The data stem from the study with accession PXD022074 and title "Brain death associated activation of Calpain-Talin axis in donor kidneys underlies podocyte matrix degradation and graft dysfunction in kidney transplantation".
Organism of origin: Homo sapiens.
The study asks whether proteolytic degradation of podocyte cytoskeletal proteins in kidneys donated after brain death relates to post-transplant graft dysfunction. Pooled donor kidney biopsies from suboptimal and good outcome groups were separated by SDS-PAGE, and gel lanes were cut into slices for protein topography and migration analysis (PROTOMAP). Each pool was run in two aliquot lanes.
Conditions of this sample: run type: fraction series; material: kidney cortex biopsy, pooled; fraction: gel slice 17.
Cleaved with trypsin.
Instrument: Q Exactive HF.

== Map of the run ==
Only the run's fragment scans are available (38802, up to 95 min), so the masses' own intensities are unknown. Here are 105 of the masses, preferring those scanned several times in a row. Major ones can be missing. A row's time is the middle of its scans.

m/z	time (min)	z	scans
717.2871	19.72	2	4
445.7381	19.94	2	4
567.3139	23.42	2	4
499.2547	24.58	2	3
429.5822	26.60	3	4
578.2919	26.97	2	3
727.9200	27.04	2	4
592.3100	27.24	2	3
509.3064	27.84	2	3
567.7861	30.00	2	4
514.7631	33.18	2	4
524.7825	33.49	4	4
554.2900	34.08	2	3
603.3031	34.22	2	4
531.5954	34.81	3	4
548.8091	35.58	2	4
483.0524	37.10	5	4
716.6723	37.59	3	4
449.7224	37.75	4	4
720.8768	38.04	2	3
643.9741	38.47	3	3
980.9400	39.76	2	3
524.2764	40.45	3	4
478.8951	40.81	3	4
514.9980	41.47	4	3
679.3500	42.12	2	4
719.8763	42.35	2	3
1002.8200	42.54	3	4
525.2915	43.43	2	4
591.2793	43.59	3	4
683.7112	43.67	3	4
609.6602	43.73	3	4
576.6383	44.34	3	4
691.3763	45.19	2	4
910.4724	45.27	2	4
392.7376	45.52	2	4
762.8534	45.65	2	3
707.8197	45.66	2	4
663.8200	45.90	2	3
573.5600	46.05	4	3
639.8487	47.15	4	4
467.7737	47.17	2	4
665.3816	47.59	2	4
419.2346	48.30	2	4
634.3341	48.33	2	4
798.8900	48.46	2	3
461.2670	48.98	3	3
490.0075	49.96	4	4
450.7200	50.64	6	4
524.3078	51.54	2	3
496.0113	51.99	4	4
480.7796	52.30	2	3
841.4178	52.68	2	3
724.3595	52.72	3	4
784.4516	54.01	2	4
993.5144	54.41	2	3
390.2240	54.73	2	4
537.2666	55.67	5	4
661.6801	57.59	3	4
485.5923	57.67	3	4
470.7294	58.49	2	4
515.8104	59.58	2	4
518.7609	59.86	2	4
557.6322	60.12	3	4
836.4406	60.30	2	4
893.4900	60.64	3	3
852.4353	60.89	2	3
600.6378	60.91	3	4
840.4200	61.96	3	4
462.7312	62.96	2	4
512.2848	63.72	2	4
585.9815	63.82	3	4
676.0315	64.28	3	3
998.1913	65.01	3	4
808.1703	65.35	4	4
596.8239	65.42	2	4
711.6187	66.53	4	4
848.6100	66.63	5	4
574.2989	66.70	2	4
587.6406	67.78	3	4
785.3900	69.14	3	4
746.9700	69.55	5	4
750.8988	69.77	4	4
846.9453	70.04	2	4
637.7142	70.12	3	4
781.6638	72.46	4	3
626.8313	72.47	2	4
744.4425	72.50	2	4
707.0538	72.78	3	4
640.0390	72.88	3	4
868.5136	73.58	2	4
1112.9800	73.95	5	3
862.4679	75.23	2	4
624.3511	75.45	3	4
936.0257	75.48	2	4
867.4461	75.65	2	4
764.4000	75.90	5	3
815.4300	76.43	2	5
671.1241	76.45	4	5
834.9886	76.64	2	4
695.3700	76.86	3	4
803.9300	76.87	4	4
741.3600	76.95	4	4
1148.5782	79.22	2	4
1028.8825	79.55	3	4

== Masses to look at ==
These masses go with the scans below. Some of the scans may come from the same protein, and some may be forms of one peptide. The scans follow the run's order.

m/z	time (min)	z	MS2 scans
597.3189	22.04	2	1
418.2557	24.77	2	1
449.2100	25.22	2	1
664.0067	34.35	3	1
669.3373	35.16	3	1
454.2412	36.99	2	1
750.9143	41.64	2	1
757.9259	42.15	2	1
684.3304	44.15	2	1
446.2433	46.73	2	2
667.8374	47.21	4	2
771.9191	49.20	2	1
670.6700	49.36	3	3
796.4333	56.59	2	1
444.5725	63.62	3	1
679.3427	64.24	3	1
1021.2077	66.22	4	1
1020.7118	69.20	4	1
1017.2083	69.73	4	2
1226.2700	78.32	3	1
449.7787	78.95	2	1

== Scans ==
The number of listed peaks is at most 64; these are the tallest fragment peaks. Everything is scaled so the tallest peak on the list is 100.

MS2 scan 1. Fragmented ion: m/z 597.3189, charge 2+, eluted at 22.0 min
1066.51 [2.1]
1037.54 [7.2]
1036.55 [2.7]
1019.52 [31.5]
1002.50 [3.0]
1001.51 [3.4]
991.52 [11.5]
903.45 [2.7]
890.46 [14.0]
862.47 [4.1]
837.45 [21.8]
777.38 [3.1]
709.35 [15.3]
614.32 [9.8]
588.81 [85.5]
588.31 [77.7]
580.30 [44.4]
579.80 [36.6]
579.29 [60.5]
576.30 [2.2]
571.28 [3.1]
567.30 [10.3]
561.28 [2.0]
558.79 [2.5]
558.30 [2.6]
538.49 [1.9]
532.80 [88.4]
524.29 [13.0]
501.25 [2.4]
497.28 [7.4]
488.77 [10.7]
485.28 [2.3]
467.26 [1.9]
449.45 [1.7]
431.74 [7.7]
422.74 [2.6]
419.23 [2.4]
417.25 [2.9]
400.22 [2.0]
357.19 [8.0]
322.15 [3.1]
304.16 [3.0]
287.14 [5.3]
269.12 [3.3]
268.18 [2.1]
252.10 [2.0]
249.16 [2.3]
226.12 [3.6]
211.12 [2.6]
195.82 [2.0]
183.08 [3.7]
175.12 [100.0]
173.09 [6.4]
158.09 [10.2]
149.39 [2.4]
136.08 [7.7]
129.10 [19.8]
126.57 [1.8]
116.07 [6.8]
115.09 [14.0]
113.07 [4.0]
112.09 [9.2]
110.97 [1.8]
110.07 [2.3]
Annotated peaks: y1 175.12, y2 304.16, y3 417.25, y4 580.30, y5 709.35, y6 837.45, y6^2 419.23, y7^2 497.28, y8^2 532.80, b3 357.19, b4 485.28, b5 614.32, b6 777.38, b7 890.46, b8 1019.52, y1-NH3 158.09, y2-NH3 287.14, y3-NH3 400.22, y7-NH3^2 488.77, y8-NH3^2 524.29, b2-H2O 183.08, b8-H2O 1001.51, b8-NH3 1002.50, a2 173.09, a7 862.47, a8 991.52, parent-H2O^2 588.31, parent-NH3^2 588.81, imm R-NH3 112.09, imm Y 136.08
Rank 1: EARKEYLER
How sure: confident
Protein: Thiosulfate sulfurtransferase (TST, Q16762)

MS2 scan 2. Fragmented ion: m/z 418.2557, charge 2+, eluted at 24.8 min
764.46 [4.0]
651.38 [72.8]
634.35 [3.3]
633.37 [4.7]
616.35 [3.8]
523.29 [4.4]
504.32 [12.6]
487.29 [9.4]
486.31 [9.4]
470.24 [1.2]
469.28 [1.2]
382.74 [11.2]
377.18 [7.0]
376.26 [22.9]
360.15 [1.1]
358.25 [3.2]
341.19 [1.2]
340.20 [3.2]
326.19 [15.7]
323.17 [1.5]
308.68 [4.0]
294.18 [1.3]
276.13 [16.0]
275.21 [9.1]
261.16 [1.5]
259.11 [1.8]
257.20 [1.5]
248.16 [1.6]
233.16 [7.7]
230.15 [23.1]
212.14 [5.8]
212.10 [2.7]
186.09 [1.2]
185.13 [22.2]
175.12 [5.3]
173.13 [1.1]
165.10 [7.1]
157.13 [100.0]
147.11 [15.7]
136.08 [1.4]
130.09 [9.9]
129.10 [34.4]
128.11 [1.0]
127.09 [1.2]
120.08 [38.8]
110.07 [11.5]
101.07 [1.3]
Annotated peaks: y1 147.11, y2 275.21, y3 376.26, y4 504.32, y5 651.38, y5^2 326.19, y6 764.46, y6^2 382.74, b2 185.13, y1-H2O 129.10, y1-NH3 130.09, y2-H2O 257.20, y3-H2O 358.25, y4-H2O 486.31, y4-NH3 487.29, y5-H2O 633.37, y5-NH3 634.35, a2 157.13, internal-TK-H2O 212.14, internal-TK 230.15, internal-LF-CO 233.16, internal-LF 261.16, internal-FQ 276.13, internal-FQT 377.18, imm Q 101.07, imm F 120.08
Rank 1: ALFQTKK
How sure: confident
Protein: Thiosulfate sulfurtransferase (TST, Q16762)

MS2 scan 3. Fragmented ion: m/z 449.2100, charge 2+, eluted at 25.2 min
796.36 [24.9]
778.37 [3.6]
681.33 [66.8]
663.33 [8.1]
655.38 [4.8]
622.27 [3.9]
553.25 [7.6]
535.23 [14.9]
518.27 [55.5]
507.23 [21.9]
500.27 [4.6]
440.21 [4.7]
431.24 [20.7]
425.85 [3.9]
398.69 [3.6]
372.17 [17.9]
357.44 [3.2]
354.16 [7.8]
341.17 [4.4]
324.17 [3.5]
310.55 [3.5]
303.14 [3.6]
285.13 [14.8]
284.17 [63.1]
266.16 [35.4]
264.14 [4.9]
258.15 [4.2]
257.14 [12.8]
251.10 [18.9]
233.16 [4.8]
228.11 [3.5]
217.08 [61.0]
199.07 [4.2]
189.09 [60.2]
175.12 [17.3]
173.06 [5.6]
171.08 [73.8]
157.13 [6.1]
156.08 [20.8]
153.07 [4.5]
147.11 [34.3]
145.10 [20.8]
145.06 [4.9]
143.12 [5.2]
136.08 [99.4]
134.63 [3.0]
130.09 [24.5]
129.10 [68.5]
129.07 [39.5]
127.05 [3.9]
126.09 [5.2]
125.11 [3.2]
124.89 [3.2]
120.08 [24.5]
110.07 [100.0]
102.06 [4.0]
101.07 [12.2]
Annotated peaks: y1 147.11, y2 284.17, y3 431.24, y4 518.27, y5 681.33, y5^2 341.17, y6 796.36, y6^2 398.69, b2 217.08, y1-H2O 129.10, y1-NH3 130.09, y2-H2O 266.16, y4-H2O 500.27, y5-H2O 663.33, b2-H2O 199.07, a2 189.09, internal-YS 251.10, internal-FH-CO 257.14, internal-FH 285.13, internal-SFH-H2O 354.16, internal-SFH 372.17, internal-YSFH 535.23, imm H 110.07, imm F 120.08, imm Y 136.08
Rank 1: TDYSFHK
How sure: confident
Protein: HLA class II histocompatibility antigen, DP alpha 1 chain (HLA-DPA1, P20036)

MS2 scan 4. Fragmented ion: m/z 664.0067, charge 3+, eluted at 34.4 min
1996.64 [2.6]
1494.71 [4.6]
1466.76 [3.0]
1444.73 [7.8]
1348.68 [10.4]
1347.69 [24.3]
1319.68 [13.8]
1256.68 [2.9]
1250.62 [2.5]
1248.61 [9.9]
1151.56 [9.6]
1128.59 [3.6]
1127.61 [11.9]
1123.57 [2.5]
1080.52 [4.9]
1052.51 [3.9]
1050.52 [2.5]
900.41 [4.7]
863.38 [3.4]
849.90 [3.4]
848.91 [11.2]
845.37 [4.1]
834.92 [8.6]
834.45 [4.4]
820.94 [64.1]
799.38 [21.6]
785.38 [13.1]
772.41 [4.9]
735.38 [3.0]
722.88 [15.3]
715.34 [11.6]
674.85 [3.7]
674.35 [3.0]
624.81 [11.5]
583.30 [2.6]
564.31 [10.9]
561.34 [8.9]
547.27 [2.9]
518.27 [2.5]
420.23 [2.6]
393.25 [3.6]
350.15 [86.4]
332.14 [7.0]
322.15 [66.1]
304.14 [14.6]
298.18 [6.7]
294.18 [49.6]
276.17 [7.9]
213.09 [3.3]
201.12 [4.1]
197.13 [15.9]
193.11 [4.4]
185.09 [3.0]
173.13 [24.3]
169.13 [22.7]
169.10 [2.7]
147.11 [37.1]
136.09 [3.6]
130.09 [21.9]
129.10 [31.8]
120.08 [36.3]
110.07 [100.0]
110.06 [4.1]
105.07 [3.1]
Annotated peaks: y1 147.11, y2 294.18, y3 393.25, y3^2 197.13, y5 561.34, y10 1127.61, y10^2 564.31, y11 1256.68, y13 1444.73, y13^2 722.88, y14^2 772.41, y15^2 820.94, b2 213.09, b3 350.15, b13^2 715.34, b15^2 799.38, b16^2 848.91, y1-H2O 129.10, y1-NH3 130.09, y2-H2O 276.17, b3-H2O 332.14, b8-H2O 845.37, a2 185.09, a3 322.15, internal-PA 169.10, internal-VT-CO 173.13, internal-VT 201.12, internal-PVT 298.18, imm H 110.07, imm F 120.08
Rank 1: (+26)-EGHPVTSEPSRPEPAVFK
How sure: leaning
Protein: Thiosulfate sulfurtransferase (TST, Q16762), if the peptide is right

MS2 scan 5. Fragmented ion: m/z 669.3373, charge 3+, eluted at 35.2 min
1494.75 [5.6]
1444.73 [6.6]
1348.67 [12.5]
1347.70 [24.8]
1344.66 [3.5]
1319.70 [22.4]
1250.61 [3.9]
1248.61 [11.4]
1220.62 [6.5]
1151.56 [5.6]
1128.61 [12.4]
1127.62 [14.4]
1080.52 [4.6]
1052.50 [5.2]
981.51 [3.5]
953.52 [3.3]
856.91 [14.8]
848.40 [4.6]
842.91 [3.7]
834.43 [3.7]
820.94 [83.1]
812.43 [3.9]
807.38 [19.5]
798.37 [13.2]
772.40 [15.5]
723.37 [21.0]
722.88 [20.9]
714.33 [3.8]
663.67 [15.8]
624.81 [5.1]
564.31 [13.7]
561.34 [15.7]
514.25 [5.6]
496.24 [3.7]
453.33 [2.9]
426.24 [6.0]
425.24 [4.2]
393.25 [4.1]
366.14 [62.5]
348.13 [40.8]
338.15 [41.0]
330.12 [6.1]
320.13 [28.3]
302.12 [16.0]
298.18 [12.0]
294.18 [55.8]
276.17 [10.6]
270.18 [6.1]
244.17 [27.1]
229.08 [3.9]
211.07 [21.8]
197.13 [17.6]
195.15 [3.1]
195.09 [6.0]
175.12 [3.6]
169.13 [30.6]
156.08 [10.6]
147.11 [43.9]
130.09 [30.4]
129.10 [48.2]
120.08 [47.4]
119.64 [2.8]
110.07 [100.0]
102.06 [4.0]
Annotated peaks: y1 147.11, y2 294.18, y3 393.25, y3^2 197.13, y5 561.34, y10 1127.62, y10^2 564.31, y13 1444.73, y13^2 722.88, y14^2 772.40, y15^2 820.94, b2 229.08, b3 366.14, b15^2 807.38, b16^2 856.91, y1-H2O 129.10, y1-NH3 130.09, y2-H2O 276.17, b2-H2O 211.07, b3-H2O 348.13, b13-H2O^2 714.33, b15-H2O^2 798.37, b16-NH3^2 848.40, a3 338.15, parent-NH3^3 663.67, internal-GH 195.09, internal-PVT 298.18, internal-PVTSE 514.25, imm E 102.06, imm H 110.07, imm F 120.08
Rank 1: (ac)-EGHPVTSEPSRPEPAVFK
How sure: leaning
Protein: Thiosulfate sulfurtransferase (TST, Q16762), if the peptide is right

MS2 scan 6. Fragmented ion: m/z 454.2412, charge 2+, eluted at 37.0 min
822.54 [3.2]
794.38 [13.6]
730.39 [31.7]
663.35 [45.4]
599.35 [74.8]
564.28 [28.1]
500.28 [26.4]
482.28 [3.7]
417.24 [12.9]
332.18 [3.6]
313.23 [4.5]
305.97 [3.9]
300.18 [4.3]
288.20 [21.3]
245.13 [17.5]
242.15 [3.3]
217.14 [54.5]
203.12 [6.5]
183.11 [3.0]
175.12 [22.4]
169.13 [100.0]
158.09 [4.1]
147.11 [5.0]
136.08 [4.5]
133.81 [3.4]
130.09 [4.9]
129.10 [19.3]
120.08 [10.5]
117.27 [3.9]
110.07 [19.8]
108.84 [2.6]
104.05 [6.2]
Annotated peaks: y1 175.12, y2 288.20, y3 417.24, y4 564.28, y5 663.35, y5^2 332.18, y6 794.38, b2 245.13, y1-NH3 158.09, y4-CH4SO 500.28, y5-CH4SO 599.35, y5-CH4SO^2 300.18, y6-CH4SO 730.39, a2 217.14, imm M 104.05
Rank 1: LMVM(ox)EIR
How sure: confident
Protein: Proteasome activator complex subunit 1 (PSME1, Q06323)

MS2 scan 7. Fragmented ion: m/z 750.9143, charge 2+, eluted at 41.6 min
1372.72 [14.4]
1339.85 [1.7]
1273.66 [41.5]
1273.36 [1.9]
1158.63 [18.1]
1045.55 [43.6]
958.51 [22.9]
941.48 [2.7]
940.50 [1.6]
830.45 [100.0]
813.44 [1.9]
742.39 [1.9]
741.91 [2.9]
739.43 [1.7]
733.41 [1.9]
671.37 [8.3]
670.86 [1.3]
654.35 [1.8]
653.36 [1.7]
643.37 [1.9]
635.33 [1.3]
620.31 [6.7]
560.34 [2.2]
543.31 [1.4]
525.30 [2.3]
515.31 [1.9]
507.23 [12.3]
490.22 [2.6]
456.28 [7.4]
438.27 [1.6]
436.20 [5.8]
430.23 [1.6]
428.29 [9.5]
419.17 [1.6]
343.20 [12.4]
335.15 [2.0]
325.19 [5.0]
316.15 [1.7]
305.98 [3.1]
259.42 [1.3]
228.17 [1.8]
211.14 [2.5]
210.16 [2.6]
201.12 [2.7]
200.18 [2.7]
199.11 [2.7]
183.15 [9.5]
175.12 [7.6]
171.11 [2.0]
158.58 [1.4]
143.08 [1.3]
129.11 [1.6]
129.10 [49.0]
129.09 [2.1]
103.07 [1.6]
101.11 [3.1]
Annotated peaks: y1 175.12, y2 335.15, y3 436.20, y4 507.23, y5 620.31, y6 733.41, y7 830.45, y8 958.51, y9 1045.55, y10 1158.63, y11 1273.66, y12 1372.72, b2 228.17, b3 343.20, b4 456.28, b5 543.31, b6 671.37, y3-NH3 419.17, y4-NH3 490.22, y7-NH3 813.44, y8-H2O 940.50, y8-NH3 941.48, b2-H2O 210.16, b2-NH3 211.14, b3-H2O 325.19, b4-H2O 438.27, b5-H2O 525.30, b6-H2O 653.36, b6-NH3 654.35, a1 101.11, a2 200.18, a4 428.29, parent-H2O^2 741.91, parent-NH3^2 742.39, internal-LS 201.12, internal-DLS 316.15, imm R 129.11
Rank 1: KVDLSQPLIATC(cam)R
How sure: confident
Protein: Thiosulfate sulfurtransferase (TST, Q16762)

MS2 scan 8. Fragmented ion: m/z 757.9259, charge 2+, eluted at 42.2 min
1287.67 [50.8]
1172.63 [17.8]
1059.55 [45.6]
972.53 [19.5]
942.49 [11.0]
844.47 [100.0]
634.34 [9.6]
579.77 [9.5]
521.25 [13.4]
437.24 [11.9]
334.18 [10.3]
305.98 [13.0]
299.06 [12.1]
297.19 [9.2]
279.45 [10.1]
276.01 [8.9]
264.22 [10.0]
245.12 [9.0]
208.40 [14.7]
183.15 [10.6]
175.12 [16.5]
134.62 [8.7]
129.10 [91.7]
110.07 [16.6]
Against scan 7, the neutral mass is about 14.02 Da heavier. Shared peaks include that scan's y1. Shifted by that mass: that scan's y4 to 521.25, y5 to 634.34, y7 to 844.47, y8 to 972.53, y9 to 1059.55.
Annotated peaks: y1 175.12, y4 521.25, y5 634.34, y7 844.47, y8 972.53, y9 1059.55, y10 1172.63, y11 1287.67
Rank 1: KVDLSQPLIATC(pam)R
How sure: leaning
Protein: Thiosulfate sulfurtransferase (TST, Q16762), if the peptide is right

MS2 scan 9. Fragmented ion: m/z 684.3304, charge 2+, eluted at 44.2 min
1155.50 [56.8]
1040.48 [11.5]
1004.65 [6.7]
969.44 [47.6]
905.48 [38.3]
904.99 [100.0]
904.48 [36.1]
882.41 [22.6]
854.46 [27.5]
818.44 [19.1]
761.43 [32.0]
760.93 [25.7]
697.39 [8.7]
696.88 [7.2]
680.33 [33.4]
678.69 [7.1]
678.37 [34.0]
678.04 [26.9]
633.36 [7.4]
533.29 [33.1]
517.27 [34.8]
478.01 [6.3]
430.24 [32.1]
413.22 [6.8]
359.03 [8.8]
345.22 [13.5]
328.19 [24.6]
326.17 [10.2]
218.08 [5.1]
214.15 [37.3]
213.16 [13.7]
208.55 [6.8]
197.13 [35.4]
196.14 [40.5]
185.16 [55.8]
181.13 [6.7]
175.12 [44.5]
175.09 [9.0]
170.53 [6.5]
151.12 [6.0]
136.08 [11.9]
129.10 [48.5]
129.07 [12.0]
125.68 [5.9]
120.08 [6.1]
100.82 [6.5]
Annotated peaks: y1 175.12, y4 430.24, y5 517.27, y6 680.33, y7 882.41, y8 969.44, y9 1040.48, y10 1155.50, b2 213.16, b3 328.19, y4-NH3 413.22, a2 185.16, imm Y 136.08
Rank 1: VLDASW(ox)YSPGTR
How sure: fairly confident
Protein: Thiosulfate sulfurtransferase (TST, Q16762)

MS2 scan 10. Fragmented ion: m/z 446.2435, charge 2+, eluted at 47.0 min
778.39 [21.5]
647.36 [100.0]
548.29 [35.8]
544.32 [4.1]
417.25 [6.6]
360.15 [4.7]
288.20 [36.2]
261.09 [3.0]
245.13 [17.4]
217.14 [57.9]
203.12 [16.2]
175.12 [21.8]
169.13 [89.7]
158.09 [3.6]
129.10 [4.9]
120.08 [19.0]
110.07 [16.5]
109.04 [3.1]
Compared with scan 6, the neutral mass is about 16.00 Da lighter. Shared peaks include scan 6's b2, y1, y2 and y3. Shifted by that mass: that scan's y4 to 548.29, y5 to 647.36, y6 to 778.39.
Annotated peaks: y1 175.12, y2 288.20, y3 417.25, y4 548.29, y5 647.36, y6 778.39, b2 245.13, y1-NH3 158.09, a2 217.14
Rank 1: LMVMEIR
How sure: confident
Protein: Proteasome activator complex subunit 1 (PSME1, Q06323)

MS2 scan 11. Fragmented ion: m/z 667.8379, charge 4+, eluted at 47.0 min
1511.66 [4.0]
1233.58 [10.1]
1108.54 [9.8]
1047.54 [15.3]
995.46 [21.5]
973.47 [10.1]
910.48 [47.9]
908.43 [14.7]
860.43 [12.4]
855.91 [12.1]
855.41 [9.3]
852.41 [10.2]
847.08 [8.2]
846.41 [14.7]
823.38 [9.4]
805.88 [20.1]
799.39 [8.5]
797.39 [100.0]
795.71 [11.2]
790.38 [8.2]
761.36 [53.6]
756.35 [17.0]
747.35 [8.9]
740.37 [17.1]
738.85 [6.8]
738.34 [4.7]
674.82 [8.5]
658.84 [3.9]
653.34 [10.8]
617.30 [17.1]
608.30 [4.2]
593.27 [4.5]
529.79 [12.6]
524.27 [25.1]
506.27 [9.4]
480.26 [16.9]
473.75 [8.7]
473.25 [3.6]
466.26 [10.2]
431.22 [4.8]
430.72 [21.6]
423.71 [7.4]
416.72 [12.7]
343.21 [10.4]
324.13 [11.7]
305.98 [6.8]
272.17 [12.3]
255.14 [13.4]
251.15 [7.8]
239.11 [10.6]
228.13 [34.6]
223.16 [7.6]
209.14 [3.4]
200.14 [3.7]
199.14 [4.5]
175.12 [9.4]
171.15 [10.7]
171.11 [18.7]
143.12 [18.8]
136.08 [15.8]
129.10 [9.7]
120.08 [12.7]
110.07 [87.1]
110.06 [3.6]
Annotated peaks: y1 175.12, y2 272.17, y3 343.21, y4 506.27, y5 653.34, y6 740.37, y7 797.39, y8 910.48, y9 1047.54, y9^2 524.27, y11 1233.58, y11^2 617.30, y12^2 674.82, y13^2 756.35, y14^2 805.88, y15^2 855.41, y17^2 973.47, y21^3 795.71, y23^3 852.41, b2 171.11, b8 860.43, b8^2 430.72, b9^2 480.26, b10^2 529.79, y2-NH3 255.14, y11-H2O^2 608.30, y13-H2O^2 747.35, y15-H2O^2 846.41, a2 143.12, internal-VV-CO 171.15, internal-VV 199.14, internal-HL-CO 223.16, internal-HT 239.11, internal-HL 251.15, internal-GEH 324.13, imm H 110.07, imm F 120.08, imm Y 136.08, y15^2 isotope 855.91
Rank 1: LGISNHTHVVVYDGEHLGSFYAPR
How sure: confident
Protein: Thiosulfate sulfurtransferase (TST, Q16762)

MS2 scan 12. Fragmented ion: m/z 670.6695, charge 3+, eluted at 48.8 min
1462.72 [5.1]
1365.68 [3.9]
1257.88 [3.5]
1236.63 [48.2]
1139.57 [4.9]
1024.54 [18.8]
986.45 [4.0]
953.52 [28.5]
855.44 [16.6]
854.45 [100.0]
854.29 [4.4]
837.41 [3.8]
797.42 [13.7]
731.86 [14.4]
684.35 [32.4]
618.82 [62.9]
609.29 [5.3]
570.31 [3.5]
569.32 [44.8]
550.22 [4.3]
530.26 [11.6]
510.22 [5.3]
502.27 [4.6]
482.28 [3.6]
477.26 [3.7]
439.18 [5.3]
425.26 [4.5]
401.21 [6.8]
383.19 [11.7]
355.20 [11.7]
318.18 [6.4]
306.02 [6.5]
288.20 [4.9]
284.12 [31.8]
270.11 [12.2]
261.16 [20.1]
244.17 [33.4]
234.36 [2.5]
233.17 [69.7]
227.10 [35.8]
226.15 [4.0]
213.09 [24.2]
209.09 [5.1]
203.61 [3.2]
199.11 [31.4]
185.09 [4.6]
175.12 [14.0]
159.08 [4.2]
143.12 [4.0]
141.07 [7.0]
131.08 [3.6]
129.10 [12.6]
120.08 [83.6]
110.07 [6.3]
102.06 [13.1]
Annotated peaks: y1 175.12, y2 288.20, y3 425.26, y4 482.28, y5 569.32, y6 684.35, y7 797.42, y8 854.45, y9 953.52, y9^2 477.26, y10 1024.54, y11 1139.57, y12 1236.63, y12^2 618.82, y13 1365.68, y14 1462.72, y14^2 731.86, b2 261.16, b3 318.18, b9 986.45, y8-NH3 837.41, b4-H2O 401.21, b5-H2O 530.26, a2 233.17, internal-GT-CO 131.08, internal-GT-H2O 141.07, internal-GT 159.08, internal-PD-CO 185.09, internal-EP-CO 199.11, internal-EP-H2O 209.09, internal-PD 213.09, internal-EP 227.10, internal-PDA 284.12, internal-PDAV 383.19, internal-PEPD 439.18, internal-PEPDA 510.22, imm E 102.06, imm H 110.07, imm F 120.08
Rank 1: FLGTEPEPDAVGLDSGHIR
How sure: confident
Protein: Thiosulfate sulfurtransferase (TST, Q16762)

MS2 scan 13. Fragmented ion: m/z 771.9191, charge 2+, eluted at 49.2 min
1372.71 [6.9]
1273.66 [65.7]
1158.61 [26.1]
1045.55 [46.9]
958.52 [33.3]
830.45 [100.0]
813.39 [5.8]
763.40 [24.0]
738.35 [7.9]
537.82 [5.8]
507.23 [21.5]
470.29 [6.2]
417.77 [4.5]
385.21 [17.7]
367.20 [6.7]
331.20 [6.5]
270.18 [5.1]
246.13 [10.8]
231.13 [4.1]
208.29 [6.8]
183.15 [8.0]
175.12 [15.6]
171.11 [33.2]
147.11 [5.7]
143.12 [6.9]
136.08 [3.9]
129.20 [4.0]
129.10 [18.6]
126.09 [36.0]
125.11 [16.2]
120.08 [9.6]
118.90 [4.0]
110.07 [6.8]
Against scan 7, this peptide measures about 42.01 Da heavier. Shared peaks include scan 7's y1, y4, y7, y8, y9, y10, y11 and y12. Moved by the same mass: scan 7's b2 to 270.18, b3 to 385.21.
Annotated peaks: y1 175.12, y4 507.23, y6^2 367.20, y7 830.45, y8 958.52, y9 1045.55, y10 1158.61, y11 1273.66, y12 1372.71, b1 171.11, b2 270.18, b3 385.21, a1 143.12, parent-NH3^2 763.40
Rank 1: (ac)-KVDLSQPLIATC(cam)R
How sure: fairly confident
Protein: Thiosulfate sulfurtransferase (TST, Q16762)

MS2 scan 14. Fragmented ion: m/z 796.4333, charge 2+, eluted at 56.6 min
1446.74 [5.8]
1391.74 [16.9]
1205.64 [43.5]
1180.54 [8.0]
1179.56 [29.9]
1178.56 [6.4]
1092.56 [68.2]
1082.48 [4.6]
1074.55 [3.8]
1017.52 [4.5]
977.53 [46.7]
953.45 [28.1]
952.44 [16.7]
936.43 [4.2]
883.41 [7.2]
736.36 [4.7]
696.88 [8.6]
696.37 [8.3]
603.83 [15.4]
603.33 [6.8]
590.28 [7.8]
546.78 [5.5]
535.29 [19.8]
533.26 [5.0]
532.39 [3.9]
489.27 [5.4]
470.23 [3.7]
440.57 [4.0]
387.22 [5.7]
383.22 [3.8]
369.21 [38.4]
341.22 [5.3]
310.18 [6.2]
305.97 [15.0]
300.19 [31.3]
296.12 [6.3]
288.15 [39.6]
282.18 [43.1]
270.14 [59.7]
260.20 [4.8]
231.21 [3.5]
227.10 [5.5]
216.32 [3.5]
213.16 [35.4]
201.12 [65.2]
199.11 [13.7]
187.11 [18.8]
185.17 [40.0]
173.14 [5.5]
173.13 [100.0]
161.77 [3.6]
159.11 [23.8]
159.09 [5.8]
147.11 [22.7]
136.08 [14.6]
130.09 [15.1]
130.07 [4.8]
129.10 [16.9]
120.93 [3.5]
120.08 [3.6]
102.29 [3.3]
Annotated peaks: y1 147.11, y2 260.20, y8 977.53, y8^2 489.27, y9 1092.56, y9^2 546.78, y10 1205.64, y10^2 603.33, y12 1391.74, y12^2 696.37, b2 201.12, b3 288.15, b4 387.22, y1-H2O 129.10, y1-NH3 130.09, b3-H2O 270.14, b4-H2O 369.21, a2 173.13, internal-VS-CO 159.11, internal-VL-CO 185.17, internal-VS 187.11, internal-VL 213.16, internal-SVL-H2O 282.18, internal-SVL 300.19, imm F 120.08, imm W 159.09, y12^2 isotope 696.88
Rank 1: TVSVLN(deam)GGFRNWLK
How sure: confident
Protein: Thiosulfate sulfurtransferase (TST, Q16762)

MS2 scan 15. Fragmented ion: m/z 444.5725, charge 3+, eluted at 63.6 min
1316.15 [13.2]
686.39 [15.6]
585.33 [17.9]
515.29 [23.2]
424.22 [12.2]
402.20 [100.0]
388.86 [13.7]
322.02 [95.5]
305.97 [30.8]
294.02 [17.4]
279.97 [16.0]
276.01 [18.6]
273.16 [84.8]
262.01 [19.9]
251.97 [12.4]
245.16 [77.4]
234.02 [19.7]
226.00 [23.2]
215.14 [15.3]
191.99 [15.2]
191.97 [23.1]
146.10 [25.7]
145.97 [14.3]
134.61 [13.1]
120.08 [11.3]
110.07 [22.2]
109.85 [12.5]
Annotated peaks: y5 585.33, y6 686.39, b2 273.16, b3 402.20, b4 515.29, a2 245.16, imm H 110.07, imm F 120.08
Rank 1: (+26)-VFELMTSLHTK
How sure: fairly confident
Protein: Proteasome activator complex subunit 1 (PSME1, Q06323)

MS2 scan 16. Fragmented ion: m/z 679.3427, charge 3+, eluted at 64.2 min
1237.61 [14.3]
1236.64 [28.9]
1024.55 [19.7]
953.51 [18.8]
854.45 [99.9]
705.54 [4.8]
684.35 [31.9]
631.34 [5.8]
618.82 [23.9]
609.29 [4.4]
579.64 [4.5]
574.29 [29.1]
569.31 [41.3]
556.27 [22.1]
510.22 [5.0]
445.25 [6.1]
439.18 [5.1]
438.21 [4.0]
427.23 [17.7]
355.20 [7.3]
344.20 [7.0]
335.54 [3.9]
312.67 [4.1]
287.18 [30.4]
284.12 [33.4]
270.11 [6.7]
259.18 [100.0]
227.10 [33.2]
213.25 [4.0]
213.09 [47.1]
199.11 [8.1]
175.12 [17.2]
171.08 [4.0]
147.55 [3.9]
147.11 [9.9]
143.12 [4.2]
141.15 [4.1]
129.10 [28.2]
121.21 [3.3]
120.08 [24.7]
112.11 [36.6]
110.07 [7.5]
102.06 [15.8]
Relative to scan 12, the neutral mass is about 26.02 Da heavier. Shared peaks include that scan's y1, y5, y6, y8, y9, y10, y12 and y12^2. Shifted by that mass: scan 12's b2 to 287.18, b3 to 344.20.
Annotated peaks: y1 175.12, y5 569.31, y6 684.35, y8 854.45, y9 953.51, y10 1024.55, y12 1236.64, y12^2 618.82, b2 287.18, b3 344.20, b4 445.25, b5 574.29, b4-H2O 427.23, b5-H2O 556.27, a2 259.18, internal-EP-CO 199.11, internal-PD 213.09, internal-EP 227.10, internal-PDA 284.12, internal-PEPD 439.18, internal-PEPDA 510.22, internal-PEPDAV 609.29, imm E 102.06, imm H 110.07, imm F 120.08
Rank 1: (+26)-FLGTEPEPDAVGLDSGHIR
How sure: fairly confident
Protein: Thiosulfate sulfurtransferase (TST, Q16762)

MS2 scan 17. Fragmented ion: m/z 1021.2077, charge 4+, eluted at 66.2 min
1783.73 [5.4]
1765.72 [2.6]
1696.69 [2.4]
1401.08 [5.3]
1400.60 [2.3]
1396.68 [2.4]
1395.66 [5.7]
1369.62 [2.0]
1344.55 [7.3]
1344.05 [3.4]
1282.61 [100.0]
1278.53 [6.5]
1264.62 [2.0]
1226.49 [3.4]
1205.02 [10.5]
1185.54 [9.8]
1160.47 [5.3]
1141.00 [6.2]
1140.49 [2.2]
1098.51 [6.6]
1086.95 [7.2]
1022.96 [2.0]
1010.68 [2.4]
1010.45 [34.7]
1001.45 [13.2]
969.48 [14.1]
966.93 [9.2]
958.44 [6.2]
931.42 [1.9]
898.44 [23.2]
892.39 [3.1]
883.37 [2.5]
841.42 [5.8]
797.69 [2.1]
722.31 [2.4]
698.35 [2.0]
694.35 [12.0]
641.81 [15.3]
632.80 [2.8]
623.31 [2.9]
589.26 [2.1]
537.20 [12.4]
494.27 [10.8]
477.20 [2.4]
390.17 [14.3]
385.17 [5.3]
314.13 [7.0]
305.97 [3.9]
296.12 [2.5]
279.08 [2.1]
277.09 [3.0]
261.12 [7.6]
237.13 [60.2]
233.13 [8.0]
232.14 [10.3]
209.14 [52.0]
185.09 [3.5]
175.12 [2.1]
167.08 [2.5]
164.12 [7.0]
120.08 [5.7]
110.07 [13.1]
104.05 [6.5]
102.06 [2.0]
Annotated peaks: y1 175.12, y2 232.14, y4 494.27, y5 623.31, y6 694.35, y7 841.42, y8 898.44, y9 969.48, y10 1098.51, y11 1185.54, y12 1282.61, y12^2 641.81, y13^2 698.35, b2 237.13, b9 958.44, b16^2 931.42, b17^2 966.93, b18^2 1010.45, b20^2 1140.49, b21^2 1205.02, b22^2 1278.53, b23^2 1344.05, b24^2 1400.60, y12-H2O^2 632.80, y18-H2O^2 1022.96, b18-H2O^2 1001.45, a2 209.14, internal-SP-H2O 167.08, internal-SP 185.09, internal-PY-CO 233.13, internal-PY 261.12, internal-EM(ox) 277.09, internal-M(ox)M 279.08, internal-PSE-H2O 296.12, internal-PSE 314.13, internal-PSEA 385.17, internal-PYE 390.17, internal-SPYE 477.20, internal-PYEM(ox) 537.20, internal-PSEAGF 589.26, imm E 102.06, imm M 104.05, imm H 110.07, imm F 120.08, b23^2 isotope 1344.55
Rank 1: HVPGASFFDIEEC(cam)RDTASPYEM(ox)MLPSEAGFAEYVGR
How sure: fairly confident
Alternatives: HVPGASFFDIEEC(cam)RDTASPYEMM(ox)LPSEAGFAEYVGR (doubtful)
Protein: Thiosulfate sulfurtransferase (TST, Q16762)

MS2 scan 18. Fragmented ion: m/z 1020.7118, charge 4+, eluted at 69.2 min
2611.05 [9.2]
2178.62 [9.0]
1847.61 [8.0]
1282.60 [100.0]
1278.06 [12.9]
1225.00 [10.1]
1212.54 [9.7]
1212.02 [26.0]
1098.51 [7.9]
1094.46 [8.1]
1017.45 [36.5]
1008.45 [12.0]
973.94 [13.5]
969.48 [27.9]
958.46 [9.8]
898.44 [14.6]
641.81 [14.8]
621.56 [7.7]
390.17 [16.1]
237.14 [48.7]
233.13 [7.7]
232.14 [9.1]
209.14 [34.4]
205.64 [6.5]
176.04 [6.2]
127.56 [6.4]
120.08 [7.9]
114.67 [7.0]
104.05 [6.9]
Annotated peaks: y2 232.14, y8 898.44, y9 969.48, y10 1098.51, y12 1282.60, y12^2 641.81, b2 237.14, b9 958.46, b17^2 973.94, b18^2 1017.45, b21^2 1212.02, b18-H2O^2 1008.45, a2 209.14, internal-PYE 390.17, imm M 104.05, imm F 120.08
Rank 1: HVPGASFFDIEEC(cam)R(me)DTASPYEMMLPSEAGFAEYVGR
How sure: doubtful
Alternatives: HVPGASFFDIE(me)EC(cam)RDTASPYEMMLPSEAGFAEYVGR (doubtful); HVPGASFFDIEE(me)C(cam)RDTASPYEMMLPSEAGFAEYVGR (doubtful); HVPGASFFD(me)IEEC(cam)RDTASPYEMMLPSEAGFAEYVGR (doubtful)
Protein: Thiosulfate sulfurtransferase (TST, Q16762), if the peptide is right

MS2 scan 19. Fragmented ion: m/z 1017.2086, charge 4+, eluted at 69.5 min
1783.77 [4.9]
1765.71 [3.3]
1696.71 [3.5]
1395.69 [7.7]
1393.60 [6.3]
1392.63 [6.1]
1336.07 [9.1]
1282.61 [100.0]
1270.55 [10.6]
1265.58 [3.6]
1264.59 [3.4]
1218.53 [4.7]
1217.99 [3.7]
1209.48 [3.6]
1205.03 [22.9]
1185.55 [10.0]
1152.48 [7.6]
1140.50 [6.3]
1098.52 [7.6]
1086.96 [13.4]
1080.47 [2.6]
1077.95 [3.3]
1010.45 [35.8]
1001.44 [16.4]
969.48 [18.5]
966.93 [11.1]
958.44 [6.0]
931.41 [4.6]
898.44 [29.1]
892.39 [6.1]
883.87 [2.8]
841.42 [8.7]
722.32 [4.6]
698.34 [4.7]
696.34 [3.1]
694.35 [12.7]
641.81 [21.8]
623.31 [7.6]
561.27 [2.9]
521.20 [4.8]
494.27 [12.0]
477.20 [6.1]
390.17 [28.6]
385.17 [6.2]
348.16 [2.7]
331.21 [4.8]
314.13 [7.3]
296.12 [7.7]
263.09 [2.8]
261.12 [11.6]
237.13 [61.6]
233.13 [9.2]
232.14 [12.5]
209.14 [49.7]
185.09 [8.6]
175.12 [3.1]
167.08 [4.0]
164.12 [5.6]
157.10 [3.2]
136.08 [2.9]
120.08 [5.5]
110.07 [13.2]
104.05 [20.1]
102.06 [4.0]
Relative to scan 17, this peptide measures about 16.00 Da lighter. Shared peaks include that scan's y7, y8, y9, y10, y11, y12, y12^2 and y13^2. Shifted by that mass, divided by the ion's charge: scan 17's b22^2 to 1270.55, b23^2 to 1336.07.
Annotated peaks: y1 175.12, y2 232.14, y3 331.21, y4 494.27, y5 623.31, y6 694.35, y7 841.42, y8 898.44, y9 969.48, y10 1098.52, y11 1185.55, y12 1282.61, y12^2 641.81, y13 1395.69, y13^2 698.34, b2 237.13, b7 696.34, b9 958.44, b16^2 931.41, b17^2 966.93, b18^2 1010.45, b20^2 1140.50, b21^2 1205.03, b22^2 1270.55, b23^2 1336.07, y12-H2O 1264.59, y12-NH3 1265.58, b18-H2O^2 1001.44, a2 209.14, internal-VG 157.10, internal-SP-H2O 167.08, internal-SP 185.09, internal-PY-CO 233.13, internal-PY 261.12, internal-MM 263.09, internal-PSE-H2O 296.12, internal-PSE 314.13, internal-SPY 348.16, internal-PSEA 385.17, internal-PYE 390.17, internal-SPYE 477.20, imm E 102.06, imm M 104.05, imm H 110.07, imm F 120.08, imm Y 136.08
Rank 1: HVPGASFFDIEEC(cam)RDTASPYEMMLPSEAGFAEYVGR
How sure: confident
Protein: Thiosulfate sulfurtransferase (TST, Q16762)

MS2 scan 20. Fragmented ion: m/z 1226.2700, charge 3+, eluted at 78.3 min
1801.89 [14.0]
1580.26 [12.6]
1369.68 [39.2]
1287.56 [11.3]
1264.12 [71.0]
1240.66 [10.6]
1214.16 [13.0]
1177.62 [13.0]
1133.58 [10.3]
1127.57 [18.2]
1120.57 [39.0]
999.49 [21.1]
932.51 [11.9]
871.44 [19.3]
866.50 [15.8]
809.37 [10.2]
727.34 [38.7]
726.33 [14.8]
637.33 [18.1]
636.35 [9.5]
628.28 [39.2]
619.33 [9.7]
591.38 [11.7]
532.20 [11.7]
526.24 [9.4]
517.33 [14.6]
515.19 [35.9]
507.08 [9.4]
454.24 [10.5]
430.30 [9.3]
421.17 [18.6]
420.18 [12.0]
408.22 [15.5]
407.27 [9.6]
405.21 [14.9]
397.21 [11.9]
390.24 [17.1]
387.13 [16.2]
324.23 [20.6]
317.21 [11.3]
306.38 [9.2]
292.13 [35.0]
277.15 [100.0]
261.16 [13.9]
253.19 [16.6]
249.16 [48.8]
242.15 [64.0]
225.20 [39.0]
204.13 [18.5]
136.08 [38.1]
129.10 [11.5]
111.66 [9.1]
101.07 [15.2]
Annotated peaks: y2 204.13, y3 261.16, y4 408.22, y6 637.33, y8 871.44, y9 999.49, y10 1127.57, y11 1240.66, y22^2 1264.12, b2 277.15, b3 390.24, y1-H2O 129.10, y6-H2O 619.33, a2 249.16, internal-PC(cam)E 387.13, internal-LQY 405.21, internal-YQE 421.17, internal-PC(cam)EQ 515.19, internal-PC(cam)EQL 628.28, internal-PC(cam)EQLV 727.34, imm Q 101.07, imm Y 136.08
Rank 1: YLLQYQEPIPC(cam)EQLVTALC(cam)DIKQAYTQFGGK as its M+2 isotope
How sure: doubtful
Alternatives: YLLQYQ(deam)EPIPC(cam)EQLVTALC(cam)DIKQAYTQFGGK as its M+1 isotope (doubtful); YLLQ(deam)YQEPIPC(cam)EQLVTALC(cam)DIKQAYTQFGGK as its M+1 isotope (doubtful); YLLQYQEPIPC(cam)EQ(deam)LVTALC(cam)DIKQAYTQFGGK as its M+1 isotope (doubtful)
Protein: Proteasome subunit alpha type-4 (PSMA4, P25789)

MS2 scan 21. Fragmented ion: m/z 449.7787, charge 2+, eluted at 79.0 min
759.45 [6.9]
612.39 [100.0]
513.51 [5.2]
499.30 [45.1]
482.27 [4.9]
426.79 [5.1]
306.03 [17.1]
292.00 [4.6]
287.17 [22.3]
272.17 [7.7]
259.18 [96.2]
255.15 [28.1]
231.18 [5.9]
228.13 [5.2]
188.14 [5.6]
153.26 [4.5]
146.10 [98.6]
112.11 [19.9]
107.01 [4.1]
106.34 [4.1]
Annotated peaks: y5 499.30, y6 612.39, b3 287.17, y5-NH3 482.27, a3 259.18
Rank 1: TGKLGPGLR
How sure: fairly confident
Protein: Thiosulfate sulfurtransferase (TST, Q16762)

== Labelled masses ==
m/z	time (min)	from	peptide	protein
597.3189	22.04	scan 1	EARKEYLER	TST
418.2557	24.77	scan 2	ALFQTKK	TST
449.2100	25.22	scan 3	TDYSFHK	HLA-DPA1
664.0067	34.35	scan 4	(+26)-EGHPVTSEPSRPEPAVFK (uncertain)	TST, if the peptide is right
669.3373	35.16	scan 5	(ac)-EGHPVTSEPSRPEPAVFK (uncertain)	TST, if the peptide is right
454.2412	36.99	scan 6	LMVM(ox)EIR	PSME1
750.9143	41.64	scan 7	KVDLSQPLIATC(cam)R	TST
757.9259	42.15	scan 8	KVDLSQPLIATC(pam)R (uncertain)	TST, if the peptide is right
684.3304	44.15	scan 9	VLDASW(ox)YSPGTR	TST
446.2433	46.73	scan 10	LMVMEIR	PSME1
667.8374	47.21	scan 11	LGISNHTHVVVYDGEHLGSFYAPR	TST
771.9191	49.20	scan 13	(ac)-KVDLSQPLIATC(cam)R	TST
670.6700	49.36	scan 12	FLGTEPEPDAVGLDSGHIR	TST
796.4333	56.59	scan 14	TVSVLN(deam)GGFRNWLK	TST
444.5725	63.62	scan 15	(+26)-VFELMTSLHTK	PSME1
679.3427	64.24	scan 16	(+26)-FLGTEPEPDAVGLDSGHIR	TST
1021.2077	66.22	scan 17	HVPGASFFDIEEC(cam)RDTASPYEM(ox)MLPSEAGFAEYVGR (site uncertain)	TST
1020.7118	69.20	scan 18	HVPGASFFDIEEC(cam)R(me)DTASPYEMMLPSEAGFAEYVGR (only a guess)	TST, if the peptide is right
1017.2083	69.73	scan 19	HVPGASFFDIEEC(cam)RDTASPYEMMLPSEAGFAEYVGR	TST
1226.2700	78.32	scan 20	YLLQYQEPIPC(cam)EQLVTALC(cam)DIKQAYTQFGGK as its M+2 isotope (uncertain)	PSMA4
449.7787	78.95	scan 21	TGKLGPGLR	TST

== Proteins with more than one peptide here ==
- Scans 1, 2, 7, 9, 11, 12, 13, 14, 16, 17, 19 and 21: 9 peptides of Thiosulfate sulfurtransferase (TST, Q16762). These scans cover residues 22-111, 123-136, 188-206 and 231-249 of its 297 residues. Scans 4, 5, 8 and 18 may belong here too.
- Scans 6, 10 and 15: 2 peptides of Proteasome activator complex subunit 1 (PSME1, Q06323). These scans cover residues 156-166 and 214-220 of its 249 residues.